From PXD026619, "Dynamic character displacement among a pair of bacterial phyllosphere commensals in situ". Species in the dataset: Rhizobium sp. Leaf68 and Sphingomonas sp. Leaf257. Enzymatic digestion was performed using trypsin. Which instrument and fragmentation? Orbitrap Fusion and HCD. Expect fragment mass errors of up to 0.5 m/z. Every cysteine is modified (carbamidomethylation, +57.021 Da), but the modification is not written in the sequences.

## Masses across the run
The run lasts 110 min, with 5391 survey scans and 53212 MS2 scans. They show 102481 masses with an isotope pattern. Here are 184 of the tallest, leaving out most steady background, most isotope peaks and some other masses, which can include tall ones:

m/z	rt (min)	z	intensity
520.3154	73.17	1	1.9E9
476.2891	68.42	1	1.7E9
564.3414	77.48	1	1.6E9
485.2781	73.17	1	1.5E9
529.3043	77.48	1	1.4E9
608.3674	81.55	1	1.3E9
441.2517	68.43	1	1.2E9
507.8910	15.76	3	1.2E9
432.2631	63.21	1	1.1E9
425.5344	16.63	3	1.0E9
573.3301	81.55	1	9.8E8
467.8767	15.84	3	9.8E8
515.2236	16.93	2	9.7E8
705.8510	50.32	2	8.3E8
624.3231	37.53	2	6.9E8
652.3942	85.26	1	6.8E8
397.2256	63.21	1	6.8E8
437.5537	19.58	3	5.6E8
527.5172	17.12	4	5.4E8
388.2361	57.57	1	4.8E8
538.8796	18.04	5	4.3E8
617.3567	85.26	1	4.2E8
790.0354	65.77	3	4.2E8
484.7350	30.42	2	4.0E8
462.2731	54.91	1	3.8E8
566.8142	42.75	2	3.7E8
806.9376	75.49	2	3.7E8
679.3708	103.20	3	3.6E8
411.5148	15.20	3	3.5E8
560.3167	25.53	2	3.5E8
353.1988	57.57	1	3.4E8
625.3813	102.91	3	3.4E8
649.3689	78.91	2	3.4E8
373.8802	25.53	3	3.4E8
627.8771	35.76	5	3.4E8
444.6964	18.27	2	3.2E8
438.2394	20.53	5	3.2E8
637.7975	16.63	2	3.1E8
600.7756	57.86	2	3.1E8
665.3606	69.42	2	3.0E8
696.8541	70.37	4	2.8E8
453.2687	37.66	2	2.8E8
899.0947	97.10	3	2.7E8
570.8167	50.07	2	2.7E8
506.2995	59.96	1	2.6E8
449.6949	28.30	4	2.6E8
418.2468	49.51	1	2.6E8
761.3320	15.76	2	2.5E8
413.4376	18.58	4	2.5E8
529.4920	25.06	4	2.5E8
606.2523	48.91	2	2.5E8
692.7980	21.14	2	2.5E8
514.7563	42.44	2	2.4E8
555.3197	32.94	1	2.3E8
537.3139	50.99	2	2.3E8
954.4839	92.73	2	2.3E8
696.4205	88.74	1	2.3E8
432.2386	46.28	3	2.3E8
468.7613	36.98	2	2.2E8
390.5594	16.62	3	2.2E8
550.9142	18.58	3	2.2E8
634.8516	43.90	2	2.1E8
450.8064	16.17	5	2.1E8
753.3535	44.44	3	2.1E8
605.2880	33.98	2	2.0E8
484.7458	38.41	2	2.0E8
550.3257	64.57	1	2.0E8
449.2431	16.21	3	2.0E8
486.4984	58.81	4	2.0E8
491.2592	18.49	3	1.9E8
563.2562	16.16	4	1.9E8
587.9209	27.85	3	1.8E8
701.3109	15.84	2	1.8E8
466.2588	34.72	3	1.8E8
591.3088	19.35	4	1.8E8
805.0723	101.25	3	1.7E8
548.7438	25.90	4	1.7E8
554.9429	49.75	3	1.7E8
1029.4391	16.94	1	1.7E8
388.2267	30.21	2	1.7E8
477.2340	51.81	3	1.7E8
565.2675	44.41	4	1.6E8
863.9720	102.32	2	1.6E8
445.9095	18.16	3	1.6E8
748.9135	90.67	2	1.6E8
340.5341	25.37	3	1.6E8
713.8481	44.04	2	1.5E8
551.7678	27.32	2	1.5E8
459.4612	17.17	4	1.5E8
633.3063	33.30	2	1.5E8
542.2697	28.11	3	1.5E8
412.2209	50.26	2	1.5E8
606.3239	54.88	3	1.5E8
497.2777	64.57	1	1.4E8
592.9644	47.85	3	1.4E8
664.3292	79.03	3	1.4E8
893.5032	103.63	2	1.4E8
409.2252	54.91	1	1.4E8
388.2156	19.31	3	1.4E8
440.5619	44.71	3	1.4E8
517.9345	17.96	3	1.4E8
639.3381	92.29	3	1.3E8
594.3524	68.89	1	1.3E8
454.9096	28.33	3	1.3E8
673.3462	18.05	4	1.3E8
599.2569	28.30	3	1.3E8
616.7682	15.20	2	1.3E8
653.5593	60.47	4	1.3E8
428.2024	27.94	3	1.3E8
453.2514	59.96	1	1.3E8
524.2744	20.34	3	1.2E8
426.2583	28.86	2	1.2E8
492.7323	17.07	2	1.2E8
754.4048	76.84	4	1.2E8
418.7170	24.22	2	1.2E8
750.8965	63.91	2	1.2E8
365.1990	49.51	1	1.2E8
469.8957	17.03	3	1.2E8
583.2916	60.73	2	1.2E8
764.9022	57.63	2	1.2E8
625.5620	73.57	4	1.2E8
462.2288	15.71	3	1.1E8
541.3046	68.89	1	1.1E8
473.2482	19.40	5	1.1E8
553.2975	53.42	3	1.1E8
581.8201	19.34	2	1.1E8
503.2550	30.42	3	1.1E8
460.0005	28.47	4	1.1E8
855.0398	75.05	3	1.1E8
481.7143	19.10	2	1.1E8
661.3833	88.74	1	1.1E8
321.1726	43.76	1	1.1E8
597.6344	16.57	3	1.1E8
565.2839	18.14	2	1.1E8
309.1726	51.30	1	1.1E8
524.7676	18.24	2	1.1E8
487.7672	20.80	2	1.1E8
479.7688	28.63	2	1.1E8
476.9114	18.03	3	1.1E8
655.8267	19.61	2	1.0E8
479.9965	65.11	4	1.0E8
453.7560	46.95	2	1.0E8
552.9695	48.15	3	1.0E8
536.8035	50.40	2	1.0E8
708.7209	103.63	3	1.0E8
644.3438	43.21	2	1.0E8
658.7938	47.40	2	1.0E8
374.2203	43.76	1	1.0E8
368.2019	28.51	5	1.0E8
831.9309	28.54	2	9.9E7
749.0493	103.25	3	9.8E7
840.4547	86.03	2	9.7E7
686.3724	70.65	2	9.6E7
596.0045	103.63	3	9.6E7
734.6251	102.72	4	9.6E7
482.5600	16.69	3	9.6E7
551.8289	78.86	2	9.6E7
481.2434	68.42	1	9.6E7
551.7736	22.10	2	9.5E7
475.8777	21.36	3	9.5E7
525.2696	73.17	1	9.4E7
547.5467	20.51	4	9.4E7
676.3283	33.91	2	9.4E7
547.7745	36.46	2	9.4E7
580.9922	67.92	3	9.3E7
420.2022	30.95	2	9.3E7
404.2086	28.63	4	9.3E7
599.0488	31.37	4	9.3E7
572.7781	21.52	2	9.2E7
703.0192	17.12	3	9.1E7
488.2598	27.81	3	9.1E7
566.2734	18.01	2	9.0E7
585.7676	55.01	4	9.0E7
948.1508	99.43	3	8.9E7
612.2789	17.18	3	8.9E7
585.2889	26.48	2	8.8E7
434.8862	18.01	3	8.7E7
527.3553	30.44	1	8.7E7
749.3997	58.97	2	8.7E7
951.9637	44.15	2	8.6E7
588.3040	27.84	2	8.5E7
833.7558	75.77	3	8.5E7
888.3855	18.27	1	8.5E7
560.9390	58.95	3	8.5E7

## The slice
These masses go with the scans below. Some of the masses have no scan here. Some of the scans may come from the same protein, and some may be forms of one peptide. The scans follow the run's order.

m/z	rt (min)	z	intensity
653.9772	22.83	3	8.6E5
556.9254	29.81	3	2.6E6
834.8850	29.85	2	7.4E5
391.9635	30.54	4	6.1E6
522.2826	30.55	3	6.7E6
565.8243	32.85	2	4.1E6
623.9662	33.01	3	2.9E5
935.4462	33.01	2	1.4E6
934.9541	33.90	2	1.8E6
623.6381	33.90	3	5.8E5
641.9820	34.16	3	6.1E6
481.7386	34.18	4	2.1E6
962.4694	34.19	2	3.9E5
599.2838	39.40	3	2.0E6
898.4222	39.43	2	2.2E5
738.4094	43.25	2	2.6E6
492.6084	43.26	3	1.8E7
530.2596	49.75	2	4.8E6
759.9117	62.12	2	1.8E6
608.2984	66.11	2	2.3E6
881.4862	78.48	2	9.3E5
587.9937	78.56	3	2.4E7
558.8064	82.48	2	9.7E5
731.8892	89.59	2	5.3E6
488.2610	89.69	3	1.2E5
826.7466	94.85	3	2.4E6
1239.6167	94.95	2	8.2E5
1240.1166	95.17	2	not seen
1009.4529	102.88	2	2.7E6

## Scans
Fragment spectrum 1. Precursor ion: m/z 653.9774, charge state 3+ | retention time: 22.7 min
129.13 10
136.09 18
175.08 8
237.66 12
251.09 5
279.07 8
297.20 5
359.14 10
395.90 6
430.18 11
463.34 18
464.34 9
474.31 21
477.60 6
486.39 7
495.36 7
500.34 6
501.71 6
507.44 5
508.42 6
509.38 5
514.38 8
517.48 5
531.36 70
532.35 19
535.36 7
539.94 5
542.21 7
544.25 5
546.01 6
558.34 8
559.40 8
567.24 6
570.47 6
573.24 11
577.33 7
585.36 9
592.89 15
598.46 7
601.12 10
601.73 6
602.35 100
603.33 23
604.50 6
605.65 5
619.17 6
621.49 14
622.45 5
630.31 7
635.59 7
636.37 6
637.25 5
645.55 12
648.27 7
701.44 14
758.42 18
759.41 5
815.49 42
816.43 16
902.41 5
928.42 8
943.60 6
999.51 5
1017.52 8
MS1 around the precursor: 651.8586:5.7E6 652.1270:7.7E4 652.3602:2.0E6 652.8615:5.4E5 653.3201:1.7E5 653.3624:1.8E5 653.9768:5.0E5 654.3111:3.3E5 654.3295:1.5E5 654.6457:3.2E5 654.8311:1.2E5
Identified fragments: imm. Y 136.09, y1 175.08, y4^2 237.66, a2 251.09, b2 279.07, y10-H2O^2 463.34, y4 474.31, y5-NH3 514.38, y5 531.36, y5 13C 532.35, y12^2 558.34, b11^2 573.24, y6-NH3 585.36, b12-H2O^2 592.89, b12^2 601.73, y6 602.35, y6 13C 603.33, b13-H2O^2 621.49, b13^2 630.31, y7 701.44, y8 758.42, y8 13C 759.41, y9 815.49, y9 13C 816.43, b9-H2O 928.42, y10 943.60, b10 1017.52
Suggested sequence: YDSVHGEGTAQGGVAGPTTR
P(correct): 99%
From: TonB-dependent receptor (SB4_02445, A0A147J1V7, Sphingomonas sanguinis)

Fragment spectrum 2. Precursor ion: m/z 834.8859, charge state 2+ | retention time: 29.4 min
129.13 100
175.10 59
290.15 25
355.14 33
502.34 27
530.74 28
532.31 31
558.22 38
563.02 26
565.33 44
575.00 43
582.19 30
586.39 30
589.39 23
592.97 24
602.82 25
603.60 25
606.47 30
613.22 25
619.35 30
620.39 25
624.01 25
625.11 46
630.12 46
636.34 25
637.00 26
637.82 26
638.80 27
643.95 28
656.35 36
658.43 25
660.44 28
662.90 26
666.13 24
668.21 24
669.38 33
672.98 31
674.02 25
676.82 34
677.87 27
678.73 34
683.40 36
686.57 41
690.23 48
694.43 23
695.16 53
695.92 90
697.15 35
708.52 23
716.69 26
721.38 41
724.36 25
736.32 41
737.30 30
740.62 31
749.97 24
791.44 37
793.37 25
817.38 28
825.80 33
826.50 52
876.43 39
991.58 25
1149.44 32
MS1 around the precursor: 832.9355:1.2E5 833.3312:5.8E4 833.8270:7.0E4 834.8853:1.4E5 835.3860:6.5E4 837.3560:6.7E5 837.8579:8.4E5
Identified fragments: y1 175.10, y2 290.15, b4-H2O 502.34, b6-H2O 660.44, y6 690.23, y12^2 721.38, b7 793.37, parent-H2O^2 825.80, y7 876.43, y8 991.58, y10 1149.44
Suggested sequence: KVYEGTDWSNQADR
P(correct): 99%
From: fructose-bisphosphate aldolase (HKX05_02165, A0A7Y7QRZ7, Sphingomonas sanguinis)

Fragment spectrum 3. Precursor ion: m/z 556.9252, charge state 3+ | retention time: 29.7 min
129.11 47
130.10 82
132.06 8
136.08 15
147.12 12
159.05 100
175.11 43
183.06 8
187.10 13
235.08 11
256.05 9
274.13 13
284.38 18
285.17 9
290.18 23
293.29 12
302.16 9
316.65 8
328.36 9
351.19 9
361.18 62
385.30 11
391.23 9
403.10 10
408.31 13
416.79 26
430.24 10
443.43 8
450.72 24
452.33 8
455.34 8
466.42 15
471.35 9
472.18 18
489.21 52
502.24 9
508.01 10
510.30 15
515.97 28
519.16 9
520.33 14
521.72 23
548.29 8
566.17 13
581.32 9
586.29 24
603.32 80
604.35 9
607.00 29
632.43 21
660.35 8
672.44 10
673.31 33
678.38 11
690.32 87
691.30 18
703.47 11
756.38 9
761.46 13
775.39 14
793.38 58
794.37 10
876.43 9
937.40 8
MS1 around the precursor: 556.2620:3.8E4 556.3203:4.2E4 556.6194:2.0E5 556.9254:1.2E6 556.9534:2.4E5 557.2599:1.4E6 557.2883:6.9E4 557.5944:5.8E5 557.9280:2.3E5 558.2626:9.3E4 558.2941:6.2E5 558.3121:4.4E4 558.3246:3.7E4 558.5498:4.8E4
The same neutral mass as scan 2, in a different charge state and at about the same time. Recurring here: scan 2's b7, y1, y2, y6 and y7.
Identified fragments: imm. Y 136.08, imm. W 159.05, y1 175.11, y2 290.18, y5^2 302.16, y3 361.18, b3 391.23, y4-NH3 472.18, y4 489.21, b4-H2O 502.24, b4 520.33, y5-NH3 586.29, y5 603.32, y5 13C 604.35, b6-H2O 660.35, y6-NH3 673.31, b6 678.38, y6 690.32, y6 13C 691.30, b7-H2O 775.39, b7 793.38, b7 13C 794.37, y7 876.43
Suggested sequence: KVYEGTDWSNQADR
P(correct): 99%
From: fructose-bisphosphate aldolase (HKX05_02165, A0A7Y7QRZ7, Sphingomonas sanguinis)

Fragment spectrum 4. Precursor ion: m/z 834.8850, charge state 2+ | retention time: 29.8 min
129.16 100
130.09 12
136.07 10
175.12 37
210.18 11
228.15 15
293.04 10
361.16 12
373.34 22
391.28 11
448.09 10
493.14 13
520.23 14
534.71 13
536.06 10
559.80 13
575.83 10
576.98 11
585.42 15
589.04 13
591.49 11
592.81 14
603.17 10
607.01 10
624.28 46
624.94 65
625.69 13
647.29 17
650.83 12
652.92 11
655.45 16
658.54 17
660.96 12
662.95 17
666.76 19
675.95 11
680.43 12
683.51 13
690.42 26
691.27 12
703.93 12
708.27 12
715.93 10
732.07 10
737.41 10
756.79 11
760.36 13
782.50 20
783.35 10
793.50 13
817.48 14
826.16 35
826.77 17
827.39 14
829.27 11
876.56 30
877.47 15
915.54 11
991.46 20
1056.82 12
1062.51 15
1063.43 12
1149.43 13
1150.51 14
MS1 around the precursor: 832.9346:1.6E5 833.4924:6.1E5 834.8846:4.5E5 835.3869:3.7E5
Same neutral mass as scan 3, in a different charge state and at about the same time. Recurring here: scan 3's b3, b4, b7, y1, y3, y5, y6 and y7.
Identified fragments: imm. Y 136.07, y1 175.12, b2-H2O 210.18, b2 228.15, y3 361.16, b3-H2O 373.34, b3 391.28, b4 520.23, y5 603.17, y6 690.42, y6 13C 691.27, b7 793.50, parent-H2O^2 826.16, y7 876.56, y7 13C 877.47, y8 991.46, y10 1149.43
Suggested sequence: KVYEGTDWSNQADR
P(correct): 99%
From: fructose-bisphosphate aldolase (HKX05_02165, A0A7Y7QRZ7, Sphingomonas sanguinis)

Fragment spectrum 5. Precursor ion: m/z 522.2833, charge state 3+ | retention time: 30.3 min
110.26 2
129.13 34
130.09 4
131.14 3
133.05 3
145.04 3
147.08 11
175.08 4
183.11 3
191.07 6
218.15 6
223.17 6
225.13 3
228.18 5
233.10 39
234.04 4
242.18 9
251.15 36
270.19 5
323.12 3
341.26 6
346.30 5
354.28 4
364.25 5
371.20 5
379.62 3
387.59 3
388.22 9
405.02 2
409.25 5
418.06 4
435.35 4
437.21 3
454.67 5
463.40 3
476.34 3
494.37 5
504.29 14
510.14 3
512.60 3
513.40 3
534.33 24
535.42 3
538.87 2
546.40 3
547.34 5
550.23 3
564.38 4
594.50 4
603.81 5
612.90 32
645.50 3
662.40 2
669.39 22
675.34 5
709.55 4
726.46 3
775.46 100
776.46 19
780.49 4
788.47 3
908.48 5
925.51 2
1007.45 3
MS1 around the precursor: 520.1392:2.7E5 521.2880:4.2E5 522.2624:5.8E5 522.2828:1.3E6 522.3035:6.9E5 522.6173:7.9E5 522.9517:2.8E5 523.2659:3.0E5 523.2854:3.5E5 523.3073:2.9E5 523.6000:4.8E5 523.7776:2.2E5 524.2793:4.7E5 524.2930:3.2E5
Identified fragments: y1-H2O 129.13, y1 147.08, y2 218.15, b2 228.18, b3 341.26, y8^2 463.40, y5 546.40, y10^2 564.38, y11^2 612.90, y12^2 669.39, y6 675.34, y7 788.47, y8 925.51
Suggested sequence: VKLPSDHIEQAEAK
P(correct): 99%
From: fructose-bisphosphate aldolase (HKX05_02165, A0A7Y7QRZ7, Sphingomonas sanguinis)

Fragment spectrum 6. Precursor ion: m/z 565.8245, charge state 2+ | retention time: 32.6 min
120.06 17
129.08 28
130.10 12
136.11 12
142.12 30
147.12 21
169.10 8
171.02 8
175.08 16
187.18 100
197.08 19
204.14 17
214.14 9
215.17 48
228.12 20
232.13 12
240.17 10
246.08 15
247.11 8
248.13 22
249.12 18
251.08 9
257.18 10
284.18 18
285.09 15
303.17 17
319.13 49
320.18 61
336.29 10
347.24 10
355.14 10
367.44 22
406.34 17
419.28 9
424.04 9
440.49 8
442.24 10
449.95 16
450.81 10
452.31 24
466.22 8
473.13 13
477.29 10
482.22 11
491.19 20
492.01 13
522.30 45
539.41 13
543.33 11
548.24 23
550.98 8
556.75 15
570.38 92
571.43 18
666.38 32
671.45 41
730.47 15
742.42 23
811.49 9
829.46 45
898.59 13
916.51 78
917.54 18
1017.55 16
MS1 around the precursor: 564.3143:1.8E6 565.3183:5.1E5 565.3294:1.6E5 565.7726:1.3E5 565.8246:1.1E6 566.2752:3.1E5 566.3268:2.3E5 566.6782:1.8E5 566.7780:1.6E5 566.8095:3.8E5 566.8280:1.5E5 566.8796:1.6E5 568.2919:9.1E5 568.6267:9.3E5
Identified fragments: y1-H2O 129.08, y1 147.12, a2 187.18, b2-H2O 197.08, y2 204.14, b2 215.17, b3-H2O 284.18, y3 303.17, y7^2 336.29, b5-H2O 442.24, b6-H2O 543.33, parent-H2O^2 556.75, y6 570.38, y6 13C 571.43, y7 671.45, y8 742.42, y9-H2O 811.49, y9 829.46, y10 916.51, y10 13C 917.54, y11 1017.55
Suggested sequence: ITSSATPGLVGK
P(correct): 99%
From: TonB-dependent receptor (SB4_02445, A0A147J1V7, Sphingomonas sanguinis)

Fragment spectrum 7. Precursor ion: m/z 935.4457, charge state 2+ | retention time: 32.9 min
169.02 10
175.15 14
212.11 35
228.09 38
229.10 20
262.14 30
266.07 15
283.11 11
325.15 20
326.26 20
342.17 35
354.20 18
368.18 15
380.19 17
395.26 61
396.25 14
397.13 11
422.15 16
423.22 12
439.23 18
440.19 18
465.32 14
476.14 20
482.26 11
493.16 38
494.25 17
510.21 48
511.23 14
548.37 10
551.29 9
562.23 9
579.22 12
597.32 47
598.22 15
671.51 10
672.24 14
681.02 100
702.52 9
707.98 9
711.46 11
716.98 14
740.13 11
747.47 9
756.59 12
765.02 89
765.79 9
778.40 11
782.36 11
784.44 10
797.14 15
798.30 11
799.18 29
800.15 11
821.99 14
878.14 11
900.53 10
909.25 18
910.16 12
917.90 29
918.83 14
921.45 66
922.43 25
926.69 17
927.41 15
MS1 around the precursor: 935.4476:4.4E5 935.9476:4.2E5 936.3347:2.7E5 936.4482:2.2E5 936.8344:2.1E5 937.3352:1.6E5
Identified fragments: y1 175.15, b2 228.09, b3-NH3 325.15, b3 342.17, y3 395.26, y3 13C 396.25, b4-NH3 422.15, b4 439.23, a5 482.26, b5-NH3 or y4-NH3 493.16, y4 510.21, y4 13C 511.23, y5-H2O or a6 579.22, y5 597.32, y5 13C 598.22, y12^2 681.02, y14^2 765.02, y15^2 821.99, y8 921.45, y8 13C 922.43, parent-H2O^2 926.69
Suggested sequence: INNPAPNNNPNISN[Deamidated]GYR
P(correct): 95%
From: TonB-dependent receptor (SB4_02445, A0A147J1V7, Sphingomonas sanguinis)

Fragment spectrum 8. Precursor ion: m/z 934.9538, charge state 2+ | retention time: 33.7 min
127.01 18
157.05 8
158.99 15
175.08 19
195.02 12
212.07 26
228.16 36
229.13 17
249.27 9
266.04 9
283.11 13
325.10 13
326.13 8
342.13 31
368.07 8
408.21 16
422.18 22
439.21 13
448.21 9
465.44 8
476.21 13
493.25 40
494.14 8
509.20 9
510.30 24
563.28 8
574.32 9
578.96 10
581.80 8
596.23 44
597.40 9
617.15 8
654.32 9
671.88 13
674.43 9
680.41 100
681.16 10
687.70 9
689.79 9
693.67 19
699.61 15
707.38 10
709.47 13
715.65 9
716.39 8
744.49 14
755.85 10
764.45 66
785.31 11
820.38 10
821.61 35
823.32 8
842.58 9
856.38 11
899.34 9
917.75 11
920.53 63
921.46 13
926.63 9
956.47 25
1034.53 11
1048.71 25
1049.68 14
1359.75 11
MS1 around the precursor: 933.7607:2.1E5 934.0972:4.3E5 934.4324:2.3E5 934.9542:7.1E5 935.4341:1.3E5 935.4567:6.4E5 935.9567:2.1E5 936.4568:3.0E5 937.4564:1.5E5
Against scan 7, this peptide measures about 0.98 Da lighter. Shared peaks include that scan's b2, b3, b4, y1 and y15^2.
Identified fragments: y1-H2O 157.05, y1 175.08, b2 228.16, b3-NH3 325.10, b3 342.13, b4-NH3 422.18, b4 439.21, b5-NH3 493.25, b5-NH3 13C 494.14, y4 509.20, b5 510.30, y5 596.23, y5 13C 597.40, y12^2 680.41, y6 709.47, y14^2 764.45, y15^2 821.61, y7 823.32, y8 920.53, y8 13C 921.46, y9 1034.53, y12 1359.75
Suggested sequence: INNPAPNNNPNISNGYR
P(correct): 99%
From: TonB-dependent receptor (SB4_02445, A0A147J1V7, Sphingomonas sanguinis)

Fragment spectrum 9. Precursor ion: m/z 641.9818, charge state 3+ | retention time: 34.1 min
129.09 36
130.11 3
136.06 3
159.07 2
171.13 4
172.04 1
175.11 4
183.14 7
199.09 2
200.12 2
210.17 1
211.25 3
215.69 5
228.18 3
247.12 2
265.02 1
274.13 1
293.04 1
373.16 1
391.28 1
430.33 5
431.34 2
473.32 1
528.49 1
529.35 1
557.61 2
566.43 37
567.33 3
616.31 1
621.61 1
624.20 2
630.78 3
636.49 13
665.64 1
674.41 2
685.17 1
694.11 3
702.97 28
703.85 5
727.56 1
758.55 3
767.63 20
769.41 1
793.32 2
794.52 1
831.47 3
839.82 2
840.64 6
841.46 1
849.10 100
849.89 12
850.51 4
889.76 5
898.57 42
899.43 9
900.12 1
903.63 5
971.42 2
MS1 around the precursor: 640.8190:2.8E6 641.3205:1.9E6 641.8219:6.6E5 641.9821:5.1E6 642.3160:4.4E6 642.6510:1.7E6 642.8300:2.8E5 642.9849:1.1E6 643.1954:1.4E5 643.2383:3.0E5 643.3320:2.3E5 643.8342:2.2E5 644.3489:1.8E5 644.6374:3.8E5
Identified fragments: imm. Y 136.06, y1 175.11, b2-NH3 211.25, y3^2 215.69, b2 228.18, y3 430.33, y3 13C 431.34, y9^2 or y14^3 566.43, y12^2 702.97, y13-H2O^2 758.55, y13^2 767.63, y14^2 849.10, y15^2 898.57
Suggested sequence: KVYEGTDWSNQADRVR
P(correct): 99%
From: fructose-bisphosphate aldolase (HKX05_02165, A0A7Y7QRZ7, Sphingomonas sanguinis)

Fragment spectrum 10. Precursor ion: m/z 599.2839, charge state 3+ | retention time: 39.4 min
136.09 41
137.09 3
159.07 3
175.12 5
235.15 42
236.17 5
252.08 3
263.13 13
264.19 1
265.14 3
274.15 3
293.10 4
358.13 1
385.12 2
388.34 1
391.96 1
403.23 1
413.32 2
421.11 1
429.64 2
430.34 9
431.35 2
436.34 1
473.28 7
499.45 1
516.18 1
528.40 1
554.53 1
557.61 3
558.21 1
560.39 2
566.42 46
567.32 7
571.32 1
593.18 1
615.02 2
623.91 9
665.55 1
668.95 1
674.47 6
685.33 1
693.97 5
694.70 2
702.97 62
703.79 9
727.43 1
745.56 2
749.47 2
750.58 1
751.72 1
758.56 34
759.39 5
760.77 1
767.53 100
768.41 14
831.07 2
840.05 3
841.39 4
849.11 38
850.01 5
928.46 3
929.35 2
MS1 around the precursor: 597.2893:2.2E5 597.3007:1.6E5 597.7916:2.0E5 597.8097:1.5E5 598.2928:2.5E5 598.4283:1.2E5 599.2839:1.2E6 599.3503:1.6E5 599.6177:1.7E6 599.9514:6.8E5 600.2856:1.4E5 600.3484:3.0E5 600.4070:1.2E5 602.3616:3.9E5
Relative to scan 9, this peptide measures about 128.09 Da lighter. Recurring here: that scan's y1, y3, y12^2, y13^2 and y14^2.
Identified fragments: imm. Y 136.09, imm. W 159.07, y1 175.12, a2 235.15, b2 263.13, y2 274.15, y3-NH3 413.32, y3 430.34, y3 13C 431.35, y8^2 473.28, y9^2 or y14^3 566.42, y10^2 623.91, y11^2 674.47, y12-H2O^2 693.97, y12^2 702.97, y13-H2O^2 758.56, y13^2 767.53, y14-H2O^2 840.05, y7-NH3 841.39, y14^2 849.11, y8-NH3 928.46, y8-NH3 13C 929.35
Suggested sequence: VYEGTDWSNQADRVR
P(correct): 99%
From: fructose-bisphosphate aldolase (HKX05_02165, A0A7Y7QRZ7, Sphingomonas sanguinis)

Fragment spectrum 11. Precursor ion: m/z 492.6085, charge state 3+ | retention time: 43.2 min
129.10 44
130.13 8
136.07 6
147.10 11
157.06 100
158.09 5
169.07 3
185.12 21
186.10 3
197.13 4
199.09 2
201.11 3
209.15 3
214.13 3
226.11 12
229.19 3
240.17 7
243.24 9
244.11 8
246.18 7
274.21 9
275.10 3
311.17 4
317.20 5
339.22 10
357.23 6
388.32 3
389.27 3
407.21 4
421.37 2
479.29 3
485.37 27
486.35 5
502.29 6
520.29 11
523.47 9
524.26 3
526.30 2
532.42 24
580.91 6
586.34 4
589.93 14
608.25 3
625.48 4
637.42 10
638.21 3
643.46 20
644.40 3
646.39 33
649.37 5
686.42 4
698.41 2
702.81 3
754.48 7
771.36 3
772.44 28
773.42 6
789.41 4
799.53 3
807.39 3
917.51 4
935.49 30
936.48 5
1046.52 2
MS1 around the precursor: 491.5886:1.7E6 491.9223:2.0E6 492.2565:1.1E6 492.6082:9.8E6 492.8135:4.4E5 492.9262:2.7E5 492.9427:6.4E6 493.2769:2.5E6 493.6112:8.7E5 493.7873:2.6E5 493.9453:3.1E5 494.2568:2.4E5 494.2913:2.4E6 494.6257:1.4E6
Identified fragments: y1-H2O 129.10, imm. Y 136.07, y1 147.10, a2 157.06, b2 185.12, y2-NH3 229.19, y5^2 243.24, y2 246.18, y3 317.20, y4 388.32, y5 485.37, y5 13C 486.35, y10-H2O^2 or b5-H2O 523.47, y10^2 532.42, y6 586.34, y11^2 589.93, y12-H2O^2 637.42, y7 643.46, y7 13C 644.40, y12^2 646.39, b6-H2O 686.42, y13^2 702.81, y8 772.44, y8 13C 773.42, y9-H2O 917.51, y9 935.49, y9 13C 936.48, y10-NH3 1046.52
Suggested sequence: AILDKYEGTPAAVK
P(correct): 99%
From: fructose-bisphosphate aldolase (HKX05_02165, A0A7Y7QRZ7, Sphingomonas sanguinis)

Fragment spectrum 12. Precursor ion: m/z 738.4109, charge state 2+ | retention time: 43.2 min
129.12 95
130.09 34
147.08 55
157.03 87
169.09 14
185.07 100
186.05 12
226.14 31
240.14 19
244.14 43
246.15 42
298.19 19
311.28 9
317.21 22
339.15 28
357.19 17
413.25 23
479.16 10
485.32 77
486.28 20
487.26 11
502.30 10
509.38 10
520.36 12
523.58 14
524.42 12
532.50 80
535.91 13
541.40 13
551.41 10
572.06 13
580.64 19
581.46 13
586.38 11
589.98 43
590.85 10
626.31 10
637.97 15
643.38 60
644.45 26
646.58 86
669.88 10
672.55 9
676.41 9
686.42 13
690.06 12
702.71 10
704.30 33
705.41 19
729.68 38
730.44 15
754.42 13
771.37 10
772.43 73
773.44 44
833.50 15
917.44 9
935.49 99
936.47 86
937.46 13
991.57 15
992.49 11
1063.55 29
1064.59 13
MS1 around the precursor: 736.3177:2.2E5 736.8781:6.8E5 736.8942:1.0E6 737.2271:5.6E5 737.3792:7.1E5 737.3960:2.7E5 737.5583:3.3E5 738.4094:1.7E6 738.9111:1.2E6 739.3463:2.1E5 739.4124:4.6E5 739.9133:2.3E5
The same neutral mass as scan 11, at another charge and at about the same time. Recurring here: scan 11's y5, y6, y7, y8, y9, y10^2, y11^2 and y12^2.
Identified fragments: y1-H2O 129.12, y1 147.08, a2 157.03, b2 185.07, y2 246.15, b3 298.19, y3 317.21, b4 413.25, y5 485.32, y5 13C 486.28, y10^2 532.50, b5 541.40, y6 586.38, y11^2 589.98, y7-NH3 626.31, y7 643.38, y7 13C 644.45, y12^2 646.58, a6 676.41, b6-H2O 686.42, b6 704.30, b6 13C 705.41, parent-H2O^2 729.68, y8-H2O 754.42, y8 772.43, y8 13C 773.44, b7 833.50, y9-H2O 917.44, y9 935.49, b9 991.57, b9 13C 992.49, y10 1063.55, y10 13C 1064.59
Suggested sequence: AILDKYEGTPAAVK
P(correct): 99%
From: fructose-bisphosphate aldolase (HKX05_02165, A0A7Y7QRZ7, Sphingomonas sanguinis)

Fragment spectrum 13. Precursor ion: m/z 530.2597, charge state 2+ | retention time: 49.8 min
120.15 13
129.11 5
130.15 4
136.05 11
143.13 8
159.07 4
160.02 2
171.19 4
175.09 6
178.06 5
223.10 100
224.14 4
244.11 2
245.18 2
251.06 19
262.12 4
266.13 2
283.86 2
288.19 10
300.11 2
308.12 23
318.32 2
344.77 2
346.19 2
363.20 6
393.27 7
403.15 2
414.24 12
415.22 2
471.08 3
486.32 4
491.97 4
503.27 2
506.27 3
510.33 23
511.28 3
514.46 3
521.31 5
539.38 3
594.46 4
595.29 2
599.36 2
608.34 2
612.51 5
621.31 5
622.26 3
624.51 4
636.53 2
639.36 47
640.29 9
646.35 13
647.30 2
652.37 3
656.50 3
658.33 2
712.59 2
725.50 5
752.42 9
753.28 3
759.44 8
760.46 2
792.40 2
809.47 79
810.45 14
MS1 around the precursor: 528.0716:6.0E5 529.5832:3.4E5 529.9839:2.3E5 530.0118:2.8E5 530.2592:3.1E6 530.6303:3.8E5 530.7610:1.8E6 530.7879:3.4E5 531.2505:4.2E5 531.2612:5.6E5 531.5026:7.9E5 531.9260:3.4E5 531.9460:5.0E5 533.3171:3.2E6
Identified fragments: imm. F 120.15, imm. Y 136.05, y1 175.09, a2 223.10, y2-H2O 244.11, b2 251.06, y2 262.12, b3 308.12, y3-NH3 346.19, y3 363.20, a4 393.27, b4-H2O 403.15, y4 510.33, y4 13C 511.28, y5-H2O 621.31, y5 639.36, y5 13C 640.29, y6 752.42, y6 13C 753.28, y7-NH3 792.40, y7 809.47, y7 13C 810.45
Suggested sequence: SYGIEFTSR
P(correct): 99%
From: TonB-dependent receptor (SB4_02445, A0A147J1V7, Sphingomonas sanguinis)

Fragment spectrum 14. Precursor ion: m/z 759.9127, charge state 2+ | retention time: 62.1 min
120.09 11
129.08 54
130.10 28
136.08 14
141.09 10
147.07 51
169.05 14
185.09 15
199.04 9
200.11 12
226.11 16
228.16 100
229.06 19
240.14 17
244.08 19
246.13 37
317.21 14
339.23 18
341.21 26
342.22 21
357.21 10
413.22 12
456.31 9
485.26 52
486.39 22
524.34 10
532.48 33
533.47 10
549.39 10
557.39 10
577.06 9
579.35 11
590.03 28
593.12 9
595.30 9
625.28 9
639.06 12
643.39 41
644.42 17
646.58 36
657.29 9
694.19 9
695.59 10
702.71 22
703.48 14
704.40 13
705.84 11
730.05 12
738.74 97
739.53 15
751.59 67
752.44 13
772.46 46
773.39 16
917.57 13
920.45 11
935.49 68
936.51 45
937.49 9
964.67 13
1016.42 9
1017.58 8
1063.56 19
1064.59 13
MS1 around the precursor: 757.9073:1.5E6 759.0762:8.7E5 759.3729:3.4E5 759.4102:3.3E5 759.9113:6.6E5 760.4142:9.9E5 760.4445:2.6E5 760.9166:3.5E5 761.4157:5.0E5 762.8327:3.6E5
Against scan 12, this peptide measures about 43.00 Da heavier. The peaks in common include that scan's y5, y7, y8, y9, y10, y10^2, y11^2 and y12^2. Moved by the same mass: scan 12's b2 to 228.16, b3 to 341.21, b4 to 456.31.
Identified fragments: y1-H2O 129.08, imm. Y 136.08, y1 147.07, a2 200.11, b2 228.16, y2 246.13, y3 317.21, b3 341.21, b4 456.31, y5 485.26, y5 13C 486.39, y10^2 532.48, y11^2 590.03, y7 643.39, y7 13C 644.42, y12^2 646.58, y8 772.46, y8 13C 773.39, y9 935.49, y9 13C 936.51, b9-H2O 1016.42, y10 1063.56, y10 13C 1064.59
Suggested sequence: [Carbamyl]-AILDKYEGTPAAVK
P(correct): 85%
From: fructose-bisphosphate aldolase (HKX05_02165, A0A7Y7QRZ7, Sphingomonas sanguinis)

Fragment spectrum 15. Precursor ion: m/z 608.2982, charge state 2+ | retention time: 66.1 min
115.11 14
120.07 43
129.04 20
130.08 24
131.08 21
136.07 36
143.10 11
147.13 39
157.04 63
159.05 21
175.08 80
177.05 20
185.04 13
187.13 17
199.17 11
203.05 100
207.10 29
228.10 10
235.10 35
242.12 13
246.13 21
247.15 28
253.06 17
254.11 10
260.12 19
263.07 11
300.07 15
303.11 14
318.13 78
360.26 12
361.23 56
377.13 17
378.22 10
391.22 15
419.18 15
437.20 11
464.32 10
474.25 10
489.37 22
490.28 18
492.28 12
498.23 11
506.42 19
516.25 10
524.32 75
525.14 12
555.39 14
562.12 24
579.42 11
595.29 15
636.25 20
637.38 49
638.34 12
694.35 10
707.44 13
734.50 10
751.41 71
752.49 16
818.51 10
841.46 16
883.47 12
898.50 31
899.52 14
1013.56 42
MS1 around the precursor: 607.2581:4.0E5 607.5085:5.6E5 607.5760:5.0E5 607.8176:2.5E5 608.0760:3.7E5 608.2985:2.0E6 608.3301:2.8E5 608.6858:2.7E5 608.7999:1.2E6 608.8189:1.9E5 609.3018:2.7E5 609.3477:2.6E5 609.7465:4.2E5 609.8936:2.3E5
Identified fragments: imm. F 120.07, y1-H2O 129.04, y1-NH3 130.08, imm. Y 136.07, y1 147.13, a2 175.08, b2-H2O 185.04, b2 203.05, y2-H2O 242.12, y2 260.12, b3-H2O 300.07, b3 318.13, y3 361.23, a4 437.20, y4 524.32, y4 13C 525.14, b5-NH3 562.12, y5 637.38, y5 13C 638.34, y6 751.41, y6 13C 752.49, y7 898.50, y7 13C 899.52, y8 1013.56
Suggested sequence: SDDFNLYTIK
P(correct): 99%
From: TonB-dependent receptor (SB4_02445, A0A147J1V7, Sphingomonas sanguinis)

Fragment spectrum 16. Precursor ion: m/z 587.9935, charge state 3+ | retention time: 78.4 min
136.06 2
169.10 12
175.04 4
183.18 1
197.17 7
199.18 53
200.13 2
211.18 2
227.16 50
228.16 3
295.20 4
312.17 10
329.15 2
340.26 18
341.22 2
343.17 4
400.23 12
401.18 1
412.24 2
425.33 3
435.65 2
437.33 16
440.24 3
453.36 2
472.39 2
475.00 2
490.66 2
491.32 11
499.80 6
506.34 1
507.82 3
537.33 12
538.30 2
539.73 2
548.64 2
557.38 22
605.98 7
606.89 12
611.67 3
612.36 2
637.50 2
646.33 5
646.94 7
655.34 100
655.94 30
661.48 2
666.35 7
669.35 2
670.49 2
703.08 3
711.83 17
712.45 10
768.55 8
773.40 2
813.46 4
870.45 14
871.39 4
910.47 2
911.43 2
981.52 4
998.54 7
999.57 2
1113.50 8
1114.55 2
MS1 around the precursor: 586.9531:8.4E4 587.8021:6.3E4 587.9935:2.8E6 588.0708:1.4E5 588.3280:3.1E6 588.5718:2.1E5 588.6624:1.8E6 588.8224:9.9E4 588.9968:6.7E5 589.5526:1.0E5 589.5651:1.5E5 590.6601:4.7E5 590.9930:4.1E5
Identified fragments: y1 175.04, a2 199.18, b2 227.16, a3 312.17, b3 340.26, y3 343.17, y4 400.23, y4 13C 401.18, a4 425.33, y12^3 437.33, b4 453.36, y9^2 499.80, y5 537.33, y5 13C 538.30, y10^2 557.38, y11^2 606.89, y12-H2O^2 646.33, y12^2 655.34, y6 666.35, y13^2 711.83, y14^2 768.55, y7 813.46, y8 870.45, y8 13C 871.39, y9 998.54, y9 13C 999.57, y10 1113.50, y10 13C 1114.55
Suggested sequence: LIILPVDQGFEHGPAR
P(correct): 99%
From: a variant or close relative of fructose-bisphosphate aldolase (HKX05_02165, A0A7Y7QRZ7, Sphingomonas sanguinis)

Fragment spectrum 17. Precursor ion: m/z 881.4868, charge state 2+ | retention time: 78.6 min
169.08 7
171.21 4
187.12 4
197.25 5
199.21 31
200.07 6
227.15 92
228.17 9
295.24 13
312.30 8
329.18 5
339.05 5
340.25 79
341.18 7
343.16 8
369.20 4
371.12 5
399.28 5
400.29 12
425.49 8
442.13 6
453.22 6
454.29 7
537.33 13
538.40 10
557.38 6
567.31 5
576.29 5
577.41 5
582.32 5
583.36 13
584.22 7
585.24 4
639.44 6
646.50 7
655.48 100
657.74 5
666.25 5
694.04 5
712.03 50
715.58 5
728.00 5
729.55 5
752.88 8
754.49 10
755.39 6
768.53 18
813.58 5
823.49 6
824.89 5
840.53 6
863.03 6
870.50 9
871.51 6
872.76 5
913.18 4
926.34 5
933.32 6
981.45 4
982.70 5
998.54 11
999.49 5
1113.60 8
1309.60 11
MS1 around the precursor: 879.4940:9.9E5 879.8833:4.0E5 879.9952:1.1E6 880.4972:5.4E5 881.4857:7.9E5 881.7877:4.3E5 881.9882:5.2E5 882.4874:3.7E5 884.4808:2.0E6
Same neutral mass as scan 16, at another charge and at about the same time. Shared peaks include scan 16's y7, y8, y9, y10, y10^2, y12^2, y13^2 and y14^2.
Identified fragments: a2 199.21, b2 227.15, a3 312.30, b3 340.25, y3 343.16, y4 400.29, a4 425.49, y5 537.33, y10^2 557.38, y12^2 655.48, y6 666.25, y13^2 712.03, y14^2 768.53, y7 813.58, y8 870.50, y8 13C 871.51, y9-NH3 981.45, y9 998.54, y9 13C 999.49, y10 1113.60, y12 1309.60
Suggested sequence: LIILPVDQGFEHGPAR
P(correct): 99%
From: a variant or close relative of fructose-bisphosphate aldolase (HKX05_02165, A0A7Y7QRZ7, Sphingomonas sanguinis)

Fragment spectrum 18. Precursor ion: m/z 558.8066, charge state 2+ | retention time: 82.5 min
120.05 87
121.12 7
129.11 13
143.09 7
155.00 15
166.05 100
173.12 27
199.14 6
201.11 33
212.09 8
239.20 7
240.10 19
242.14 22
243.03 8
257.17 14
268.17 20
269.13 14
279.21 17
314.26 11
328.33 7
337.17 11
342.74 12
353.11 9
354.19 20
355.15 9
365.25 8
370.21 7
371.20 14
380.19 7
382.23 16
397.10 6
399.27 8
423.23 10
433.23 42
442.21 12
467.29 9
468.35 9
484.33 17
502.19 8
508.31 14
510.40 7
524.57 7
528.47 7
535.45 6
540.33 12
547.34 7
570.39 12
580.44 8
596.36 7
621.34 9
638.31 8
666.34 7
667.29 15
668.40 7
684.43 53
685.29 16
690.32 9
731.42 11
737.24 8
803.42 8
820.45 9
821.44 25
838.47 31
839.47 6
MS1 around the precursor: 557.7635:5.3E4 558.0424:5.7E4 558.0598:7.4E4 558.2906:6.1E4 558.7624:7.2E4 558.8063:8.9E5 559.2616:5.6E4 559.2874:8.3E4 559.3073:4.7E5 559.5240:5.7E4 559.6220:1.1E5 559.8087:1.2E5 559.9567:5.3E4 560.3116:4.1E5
Identified fragments: imm. F 120.05, y1 166.05, a2 173.12, b2 201.11, y2 279.21, b3 314.26, y4 433.23, b4 442.21, y5 547.34, b5 570.39, b6-H2O 666.34, b6-NH3 667.29, b6-NH3 13C 668.40, b6 684.43, b6 13C 685.29, y7 803.42, b8-H2O 820.45, b8-NH3 821.44, b8 838.47, b8 13C 839.47
Suggested sequence: SLIQQNPGIF
P(correct): 99%
From: Lipoprotein (NS319_11805, A0A147HVP3, Sphingomonas sanguinis)

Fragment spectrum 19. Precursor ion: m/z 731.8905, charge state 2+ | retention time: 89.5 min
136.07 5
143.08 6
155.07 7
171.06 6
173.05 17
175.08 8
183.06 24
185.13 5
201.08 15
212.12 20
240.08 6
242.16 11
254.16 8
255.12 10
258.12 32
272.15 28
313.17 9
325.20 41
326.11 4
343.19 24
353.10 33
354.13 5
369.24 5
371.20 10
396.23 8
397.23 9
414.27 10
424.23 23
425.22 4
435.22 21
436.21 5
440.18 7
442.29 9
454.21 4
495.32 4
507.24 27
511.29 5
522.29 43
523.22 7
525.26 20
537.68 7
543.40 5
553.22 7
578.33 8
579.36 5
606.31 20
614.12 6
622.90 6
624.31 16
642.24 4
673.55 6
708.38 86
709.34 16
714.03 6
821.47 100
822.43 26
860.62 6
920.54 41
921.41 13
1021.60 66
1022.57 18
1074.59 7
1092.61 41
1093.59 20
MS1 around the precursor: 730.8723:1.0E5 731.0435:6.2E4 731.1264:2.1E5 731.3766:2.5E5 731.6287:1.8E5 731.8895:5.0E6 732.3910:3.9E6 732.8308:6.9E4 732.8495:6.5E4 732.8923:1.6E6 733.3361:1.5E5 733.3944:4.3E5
Identified fragments: imm. Y 136.07, a2 173.05, y1 175.08, b2-H2O 183.06, b2 201.08, b3-H2O 240.08, y2-H2O 254.16, y2-NH3 255.12, b3 258.12, y2 272.15, a4 343.19, b4 371.20, a5 414.27, b5-H2O 424.23, y3 435.22, y3 13C 436.21, b5 442.29, y8^2 511.29, y4 522.29, y4 13C 523.22, b6-H2O 525.26, b6 543.40, y11-H2O^2 622.90, b7-H2O 624.31, b7 642.24, y5 708.38, y5 13C 709.34, y6 821.47, y6 13C 822.43, y7 920.54, y7 13C 921.41, y8 1021.60, y8 13C 1022.57, y9-H2O 1074.59, y9 1092.61, y9 13C 1093.59
Suggested sequence: EAGLATVIWSYPR
P(correct): 99%
From: fructose-bisphosphate aldolase (HKX05_02165, A0A7Y7QRZ7, Sphingomonas sanguinis)

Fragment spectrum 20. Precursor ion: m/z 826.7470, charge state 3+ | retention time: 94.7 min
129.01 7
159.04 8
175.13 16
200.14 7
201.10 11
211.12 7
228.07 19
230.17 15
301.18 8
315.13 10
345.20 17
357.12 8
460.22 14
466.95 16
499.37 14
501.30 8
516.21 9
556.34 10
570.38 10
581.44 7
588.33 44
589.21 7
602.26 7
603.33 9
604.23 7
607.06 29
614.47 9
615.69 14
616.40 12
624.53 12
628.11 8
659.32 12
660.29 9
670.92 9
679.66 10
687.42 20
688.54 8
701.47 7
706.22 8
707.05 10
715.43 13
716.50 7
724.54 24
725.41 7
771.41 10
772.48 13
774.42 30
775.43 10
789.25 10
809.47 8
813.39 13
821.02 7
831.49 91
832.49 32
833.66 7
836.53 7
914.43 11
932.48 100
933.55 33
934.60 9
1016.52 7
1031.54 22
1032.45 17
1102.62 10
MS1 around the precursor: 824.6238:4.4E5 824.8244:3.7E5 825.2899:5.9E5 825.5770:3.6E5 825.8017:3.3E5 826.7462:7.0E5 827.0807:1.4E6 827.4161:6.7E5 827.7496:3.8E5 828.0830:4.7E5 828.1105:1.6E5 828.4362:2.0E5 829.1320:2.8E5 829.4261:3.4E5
Identified fragments: imm. W 159.04, y1 175.13, a2 200.14, b2-NH3 211.12, b2 228.07, b3 315.13, y3 345.20, y4 460.22, y9^2 466.95, b5 516.21, y5-H2O 570.38, y5 588.33, y5 13C 589.21, b6 603.33, y12^2 or b12-H2O^2 615.69, y6 687.42, y6 13C 688.54, b14-H2O^2 715.43, b14^2 724.54, b7-H2O 771.41, y7 774.42, y7 13C 775.43, b7 789.25, y8-H2O 813.39, parent-H2O^3 821.02, y8 831.49, y8 13C 832.49, y17-H2O^2 836.53, y9-H2O 914.43, y9 932.48, y9 13C 933.55, b10-H2O 1016.52, y10 1031.54, y10 13C 1032.45, y11 1102.62
Suggested sequence: INSSNSWGTSITQAVTGSVQDAVR
P(correct): 99%
From: fructose-bisphosphate aldolase (HKX05_02165, A0A7Y7QRZ7, Sphingomonas sanguinis)

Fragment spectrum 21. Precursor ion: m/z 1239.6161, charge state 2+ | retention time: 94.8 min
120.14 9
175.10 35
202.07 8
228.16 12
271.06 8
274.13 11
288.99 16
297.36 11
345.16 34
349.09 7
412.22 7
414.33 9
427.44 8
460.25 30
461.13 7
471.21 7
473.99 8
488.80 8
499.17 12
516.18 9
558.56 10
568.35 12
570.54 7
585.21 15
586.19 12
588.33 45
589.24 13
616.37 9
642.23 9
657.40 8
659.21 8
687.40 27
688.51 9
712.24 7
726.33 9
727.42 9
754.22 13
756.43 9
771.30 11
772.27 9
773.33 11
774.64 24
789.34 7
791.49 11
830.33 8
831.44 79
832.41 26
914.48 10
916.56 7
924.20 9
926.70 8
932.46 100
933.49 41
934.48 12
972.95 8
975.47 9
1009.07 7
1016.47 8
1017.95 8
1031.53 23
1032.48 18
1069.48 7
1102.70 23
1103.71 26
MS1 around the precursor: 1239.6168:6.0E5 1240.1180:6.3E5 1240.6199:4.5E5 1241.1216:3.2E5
Same neutral mass as scan 20, at another charge and at about the same time. Shared peaks include scan 20's y3, y4, y5, y6, y8, y9, y10 and y11.
Identified fragments: y1 175.10, b2 228.16, y2 274.13, y3 345.16, y4 460.25, y4 13C 461.13, b5-NH3 499.17, b5 516.18, b6-H2O 585.21, y5 588.33, y5 13C 589.24, y6 687.40, y6 13C 688.51, y7-H2O 756.43, b7-H2O 771.30, b7 789.34, y8 831.44, y8 13C 832.41, y9-H2O 914.48, y9 932.46, y9 13C 933.49, b10-H2O 1016.47, y10 1031.53, y10 13C 1032.48, y11 1102.70
Suggested sequence: INSSNSWGTSITQAVTGSVQDAVR
P(correct): 99%
From: fructose-bisphosphate aldolase (HKX05_02165, A0A7Y7QRZ7, Sphingomonas sanguinis)

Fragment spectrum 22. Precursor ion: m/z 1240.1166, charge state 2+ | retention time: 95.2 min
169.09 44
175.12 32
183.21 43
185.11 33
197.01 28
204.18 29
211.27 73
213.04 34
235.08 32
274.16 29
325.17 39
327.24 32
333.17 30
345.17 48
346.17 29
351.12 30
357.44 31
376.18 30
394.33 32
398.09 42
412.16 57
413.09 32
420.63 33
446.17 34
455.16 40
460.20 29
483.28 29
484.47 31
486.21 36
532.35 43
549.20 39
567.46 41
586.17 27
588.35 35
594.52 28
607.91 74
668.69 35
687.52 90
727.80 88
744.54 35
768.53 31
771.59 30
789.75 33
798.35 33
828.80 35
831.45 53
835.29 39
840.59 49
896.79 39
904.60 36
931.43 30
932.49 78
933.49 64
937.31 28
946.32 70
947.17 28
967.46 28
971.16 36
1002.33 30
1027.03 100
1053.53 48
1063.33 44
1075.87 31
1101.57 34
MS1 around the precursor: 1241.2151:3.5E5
Identified fragments: y1 175.12, y2 274.16, y3-H2O 327.24, y3 345.17, y4 460.20, b6-NH3 586.17, y5 588.35, y6 687.52, y8 831.45, y9 932.49
Suggested sequence: INSSNSWGTSITQAVTGSVQDAVR at M+1
P(correct): 90%
From: fructose-bisphosphate aldolase (HKX05_02165, A0A7Y7QRZ7, Sphingomonas sanguinis)

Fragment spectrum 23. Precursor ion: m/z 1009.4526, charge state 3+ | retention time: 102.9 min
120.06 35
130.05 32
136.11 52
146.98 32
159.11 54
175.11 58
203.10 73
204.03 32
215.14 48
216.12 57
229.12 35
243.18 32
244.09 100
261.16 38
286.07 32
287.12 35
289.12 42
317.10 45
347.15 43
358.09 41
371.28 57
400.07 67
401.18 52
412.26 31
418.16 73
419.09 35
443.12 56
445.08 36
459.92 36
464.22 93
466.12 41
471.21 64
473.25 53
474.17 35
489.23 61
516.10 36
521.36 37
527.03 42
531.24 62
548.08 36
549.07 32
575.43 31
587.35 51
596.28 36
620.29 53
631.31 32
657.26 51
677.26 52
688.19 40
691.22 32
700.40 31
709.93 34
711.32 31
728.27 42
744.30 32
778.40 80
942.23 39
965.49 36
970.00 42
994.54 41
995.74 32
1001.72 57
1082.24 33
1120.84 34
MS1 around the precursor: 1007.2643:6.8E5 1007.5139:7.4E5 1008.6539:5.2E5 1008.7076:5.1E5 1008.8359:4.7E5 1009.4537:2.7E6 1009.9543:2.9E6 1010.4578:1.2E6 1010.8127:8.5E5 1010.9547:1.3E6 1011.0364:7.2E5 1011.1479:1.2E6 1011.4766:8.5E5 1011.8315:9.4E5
Identified fragments: none made
Suggested sequence: unassigned

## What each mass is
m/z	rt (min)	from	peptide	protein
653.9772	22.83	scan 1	YDSVHGEGTAQGGVAGPTTR	TonB-dependent receptor (A0A147J1V7)
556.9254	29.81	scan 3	KVYEGTDWSNQADR	fructose-bisphosphate aldolase (A0A7Y7QRZ7)
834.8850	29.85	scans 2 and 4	KVYEGTDWSNQADR	fructose-bisphosphate aldolase (A0A7Y7QRZ7)
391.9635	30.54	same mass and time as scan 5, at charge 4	VKLPSDHIEQAEAK	fructose-bisphosphate aldolase (A0A7Y7QRZ7)
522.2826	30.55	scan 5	VKLPSDHIEQAEAK	fructose-bisphosphate aldolase (A0A7Y7QRZ7)
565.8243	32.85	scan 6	ITSSATPGLVGK	TonB-dependent receptor (A0A147J1V7)
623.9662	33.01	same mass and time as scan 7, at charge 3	INNPAPNNNPNISN[Deamidated]GYR	TonB-dependent receptor (A0A147J1V7)
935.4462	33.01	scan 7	INNPAPNNNPNISN[Deamidated]GYR	TonB-dependent receptor (A0A147J1V7)
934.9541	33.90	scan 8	INNPAPNNNPNISNGYR	TonB-dependent receptor (A0A147J1V7)
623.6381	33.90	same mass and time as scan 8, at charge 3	INNPAPNNNPNISNGYR	TonB-dependent receptor (A0A147J1V7)
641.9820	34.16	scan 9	KVYEGTDWSNQADRVR	fructose-bisphosphate aldolase (A0A7Y7QRZ7)
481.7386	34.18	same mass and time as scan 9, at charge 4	KVYEGTDWSNQADRVR	fructose-bisphosphate aldolase (A0A7Y7QRZ7)
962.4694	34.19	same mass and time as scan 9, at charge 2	KVYEGTDWSNQADRVR	fructose-bisphosphate aldolase (A0A7Y7QRZ7)
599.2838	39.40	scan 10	VYEGTDWSNQADRVR	fructose-bisphosphate aldolase (A0A7Y7QRZ7)
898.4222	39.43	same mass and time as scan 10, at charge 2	VYEGTDWSNQADRVR	fructose-bisphosphate aldolase (A0A7Y7QRZ7)
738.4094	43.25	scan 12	AILDKYEGTPAAVK	fructose-bisphosphate aldolase (A0A7Y7QRZ7)
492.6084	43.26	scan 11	AILDKYEGTPAAVK	fructose-bisphosphate aldolase (A0A7Y7QRZ7)
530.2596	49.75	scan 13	SYGIEFTSR	TonB-dependent receptor (A0A147J1V7)
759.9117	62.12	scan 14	[Carbamyl]-AILDKYEGTPAAVK	fructose-bisphosphate aldolase (A0A7Y7QRZ7)
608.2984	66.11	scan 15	SDDFNLYTIK	TonB-dependent receptor (A0A147J1V7)
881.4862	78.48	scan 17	LIILPVDQGFEHGPAR	a variant or close relative of fructose-bisphosphate aldolase (A0A7Y7QRZ7)
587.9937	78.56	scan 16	LIILPVDQGFEHGPAR	a variant or close relative of fructose-bisphosphate aldolase (A0A7Y7QRZ7)
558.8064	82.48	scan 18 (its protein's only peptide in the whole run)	SLIQQNPGIF	Lipoprotein (A0A147HVP3) (rests on one peptide)
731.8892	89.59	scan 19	EAGLATVIWSYPR	fructose-bisphosphate aldolase (A0A7Y7QRZ7)
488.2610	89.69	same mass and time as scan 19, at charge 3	EAGLATVIWSYPR	fructose-bisphosphate aldolase (A0A7Y7QRZ7)
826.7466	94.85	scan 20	INSSNSWGTSITQAVTGSVQDAVR	fructose-bisphosphate aldolase (A0A7Y7QRZ7)
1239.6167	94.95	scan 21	INSSNSWGTSITQAVTGSVQDAVR	fructose-bisphosphate aldolase (A0A7Y7QRZ7)
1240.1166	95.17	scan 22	INSSNSWGTSITQAVTGSVQDAVR at M+1	fructose-bisphosphate aldolase (A0A7Y7QRZ7)
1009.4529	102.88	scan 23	unknown	-

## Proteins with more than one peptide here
- Scans 1, 6, 7, 8, 13 and 15: 5 peptides of TonB-dependent receptor (SB4_02445, A0A147J1V7, Sphingomonas sanguinis). These scans cover residues 533-552, 675-700, 719-730 and 765-774 of its 841 residues.
- Scans 2, 3, 4, 5, 9, 10, 11, 12, 14, 16, 17, 19, 20, 21 and 22: 8 peptides of fructose-bisphosphate aldolase (HKX05_02165, A0A7Y7QRZ7, Sphingomonas sanguinis) or of its close relatives.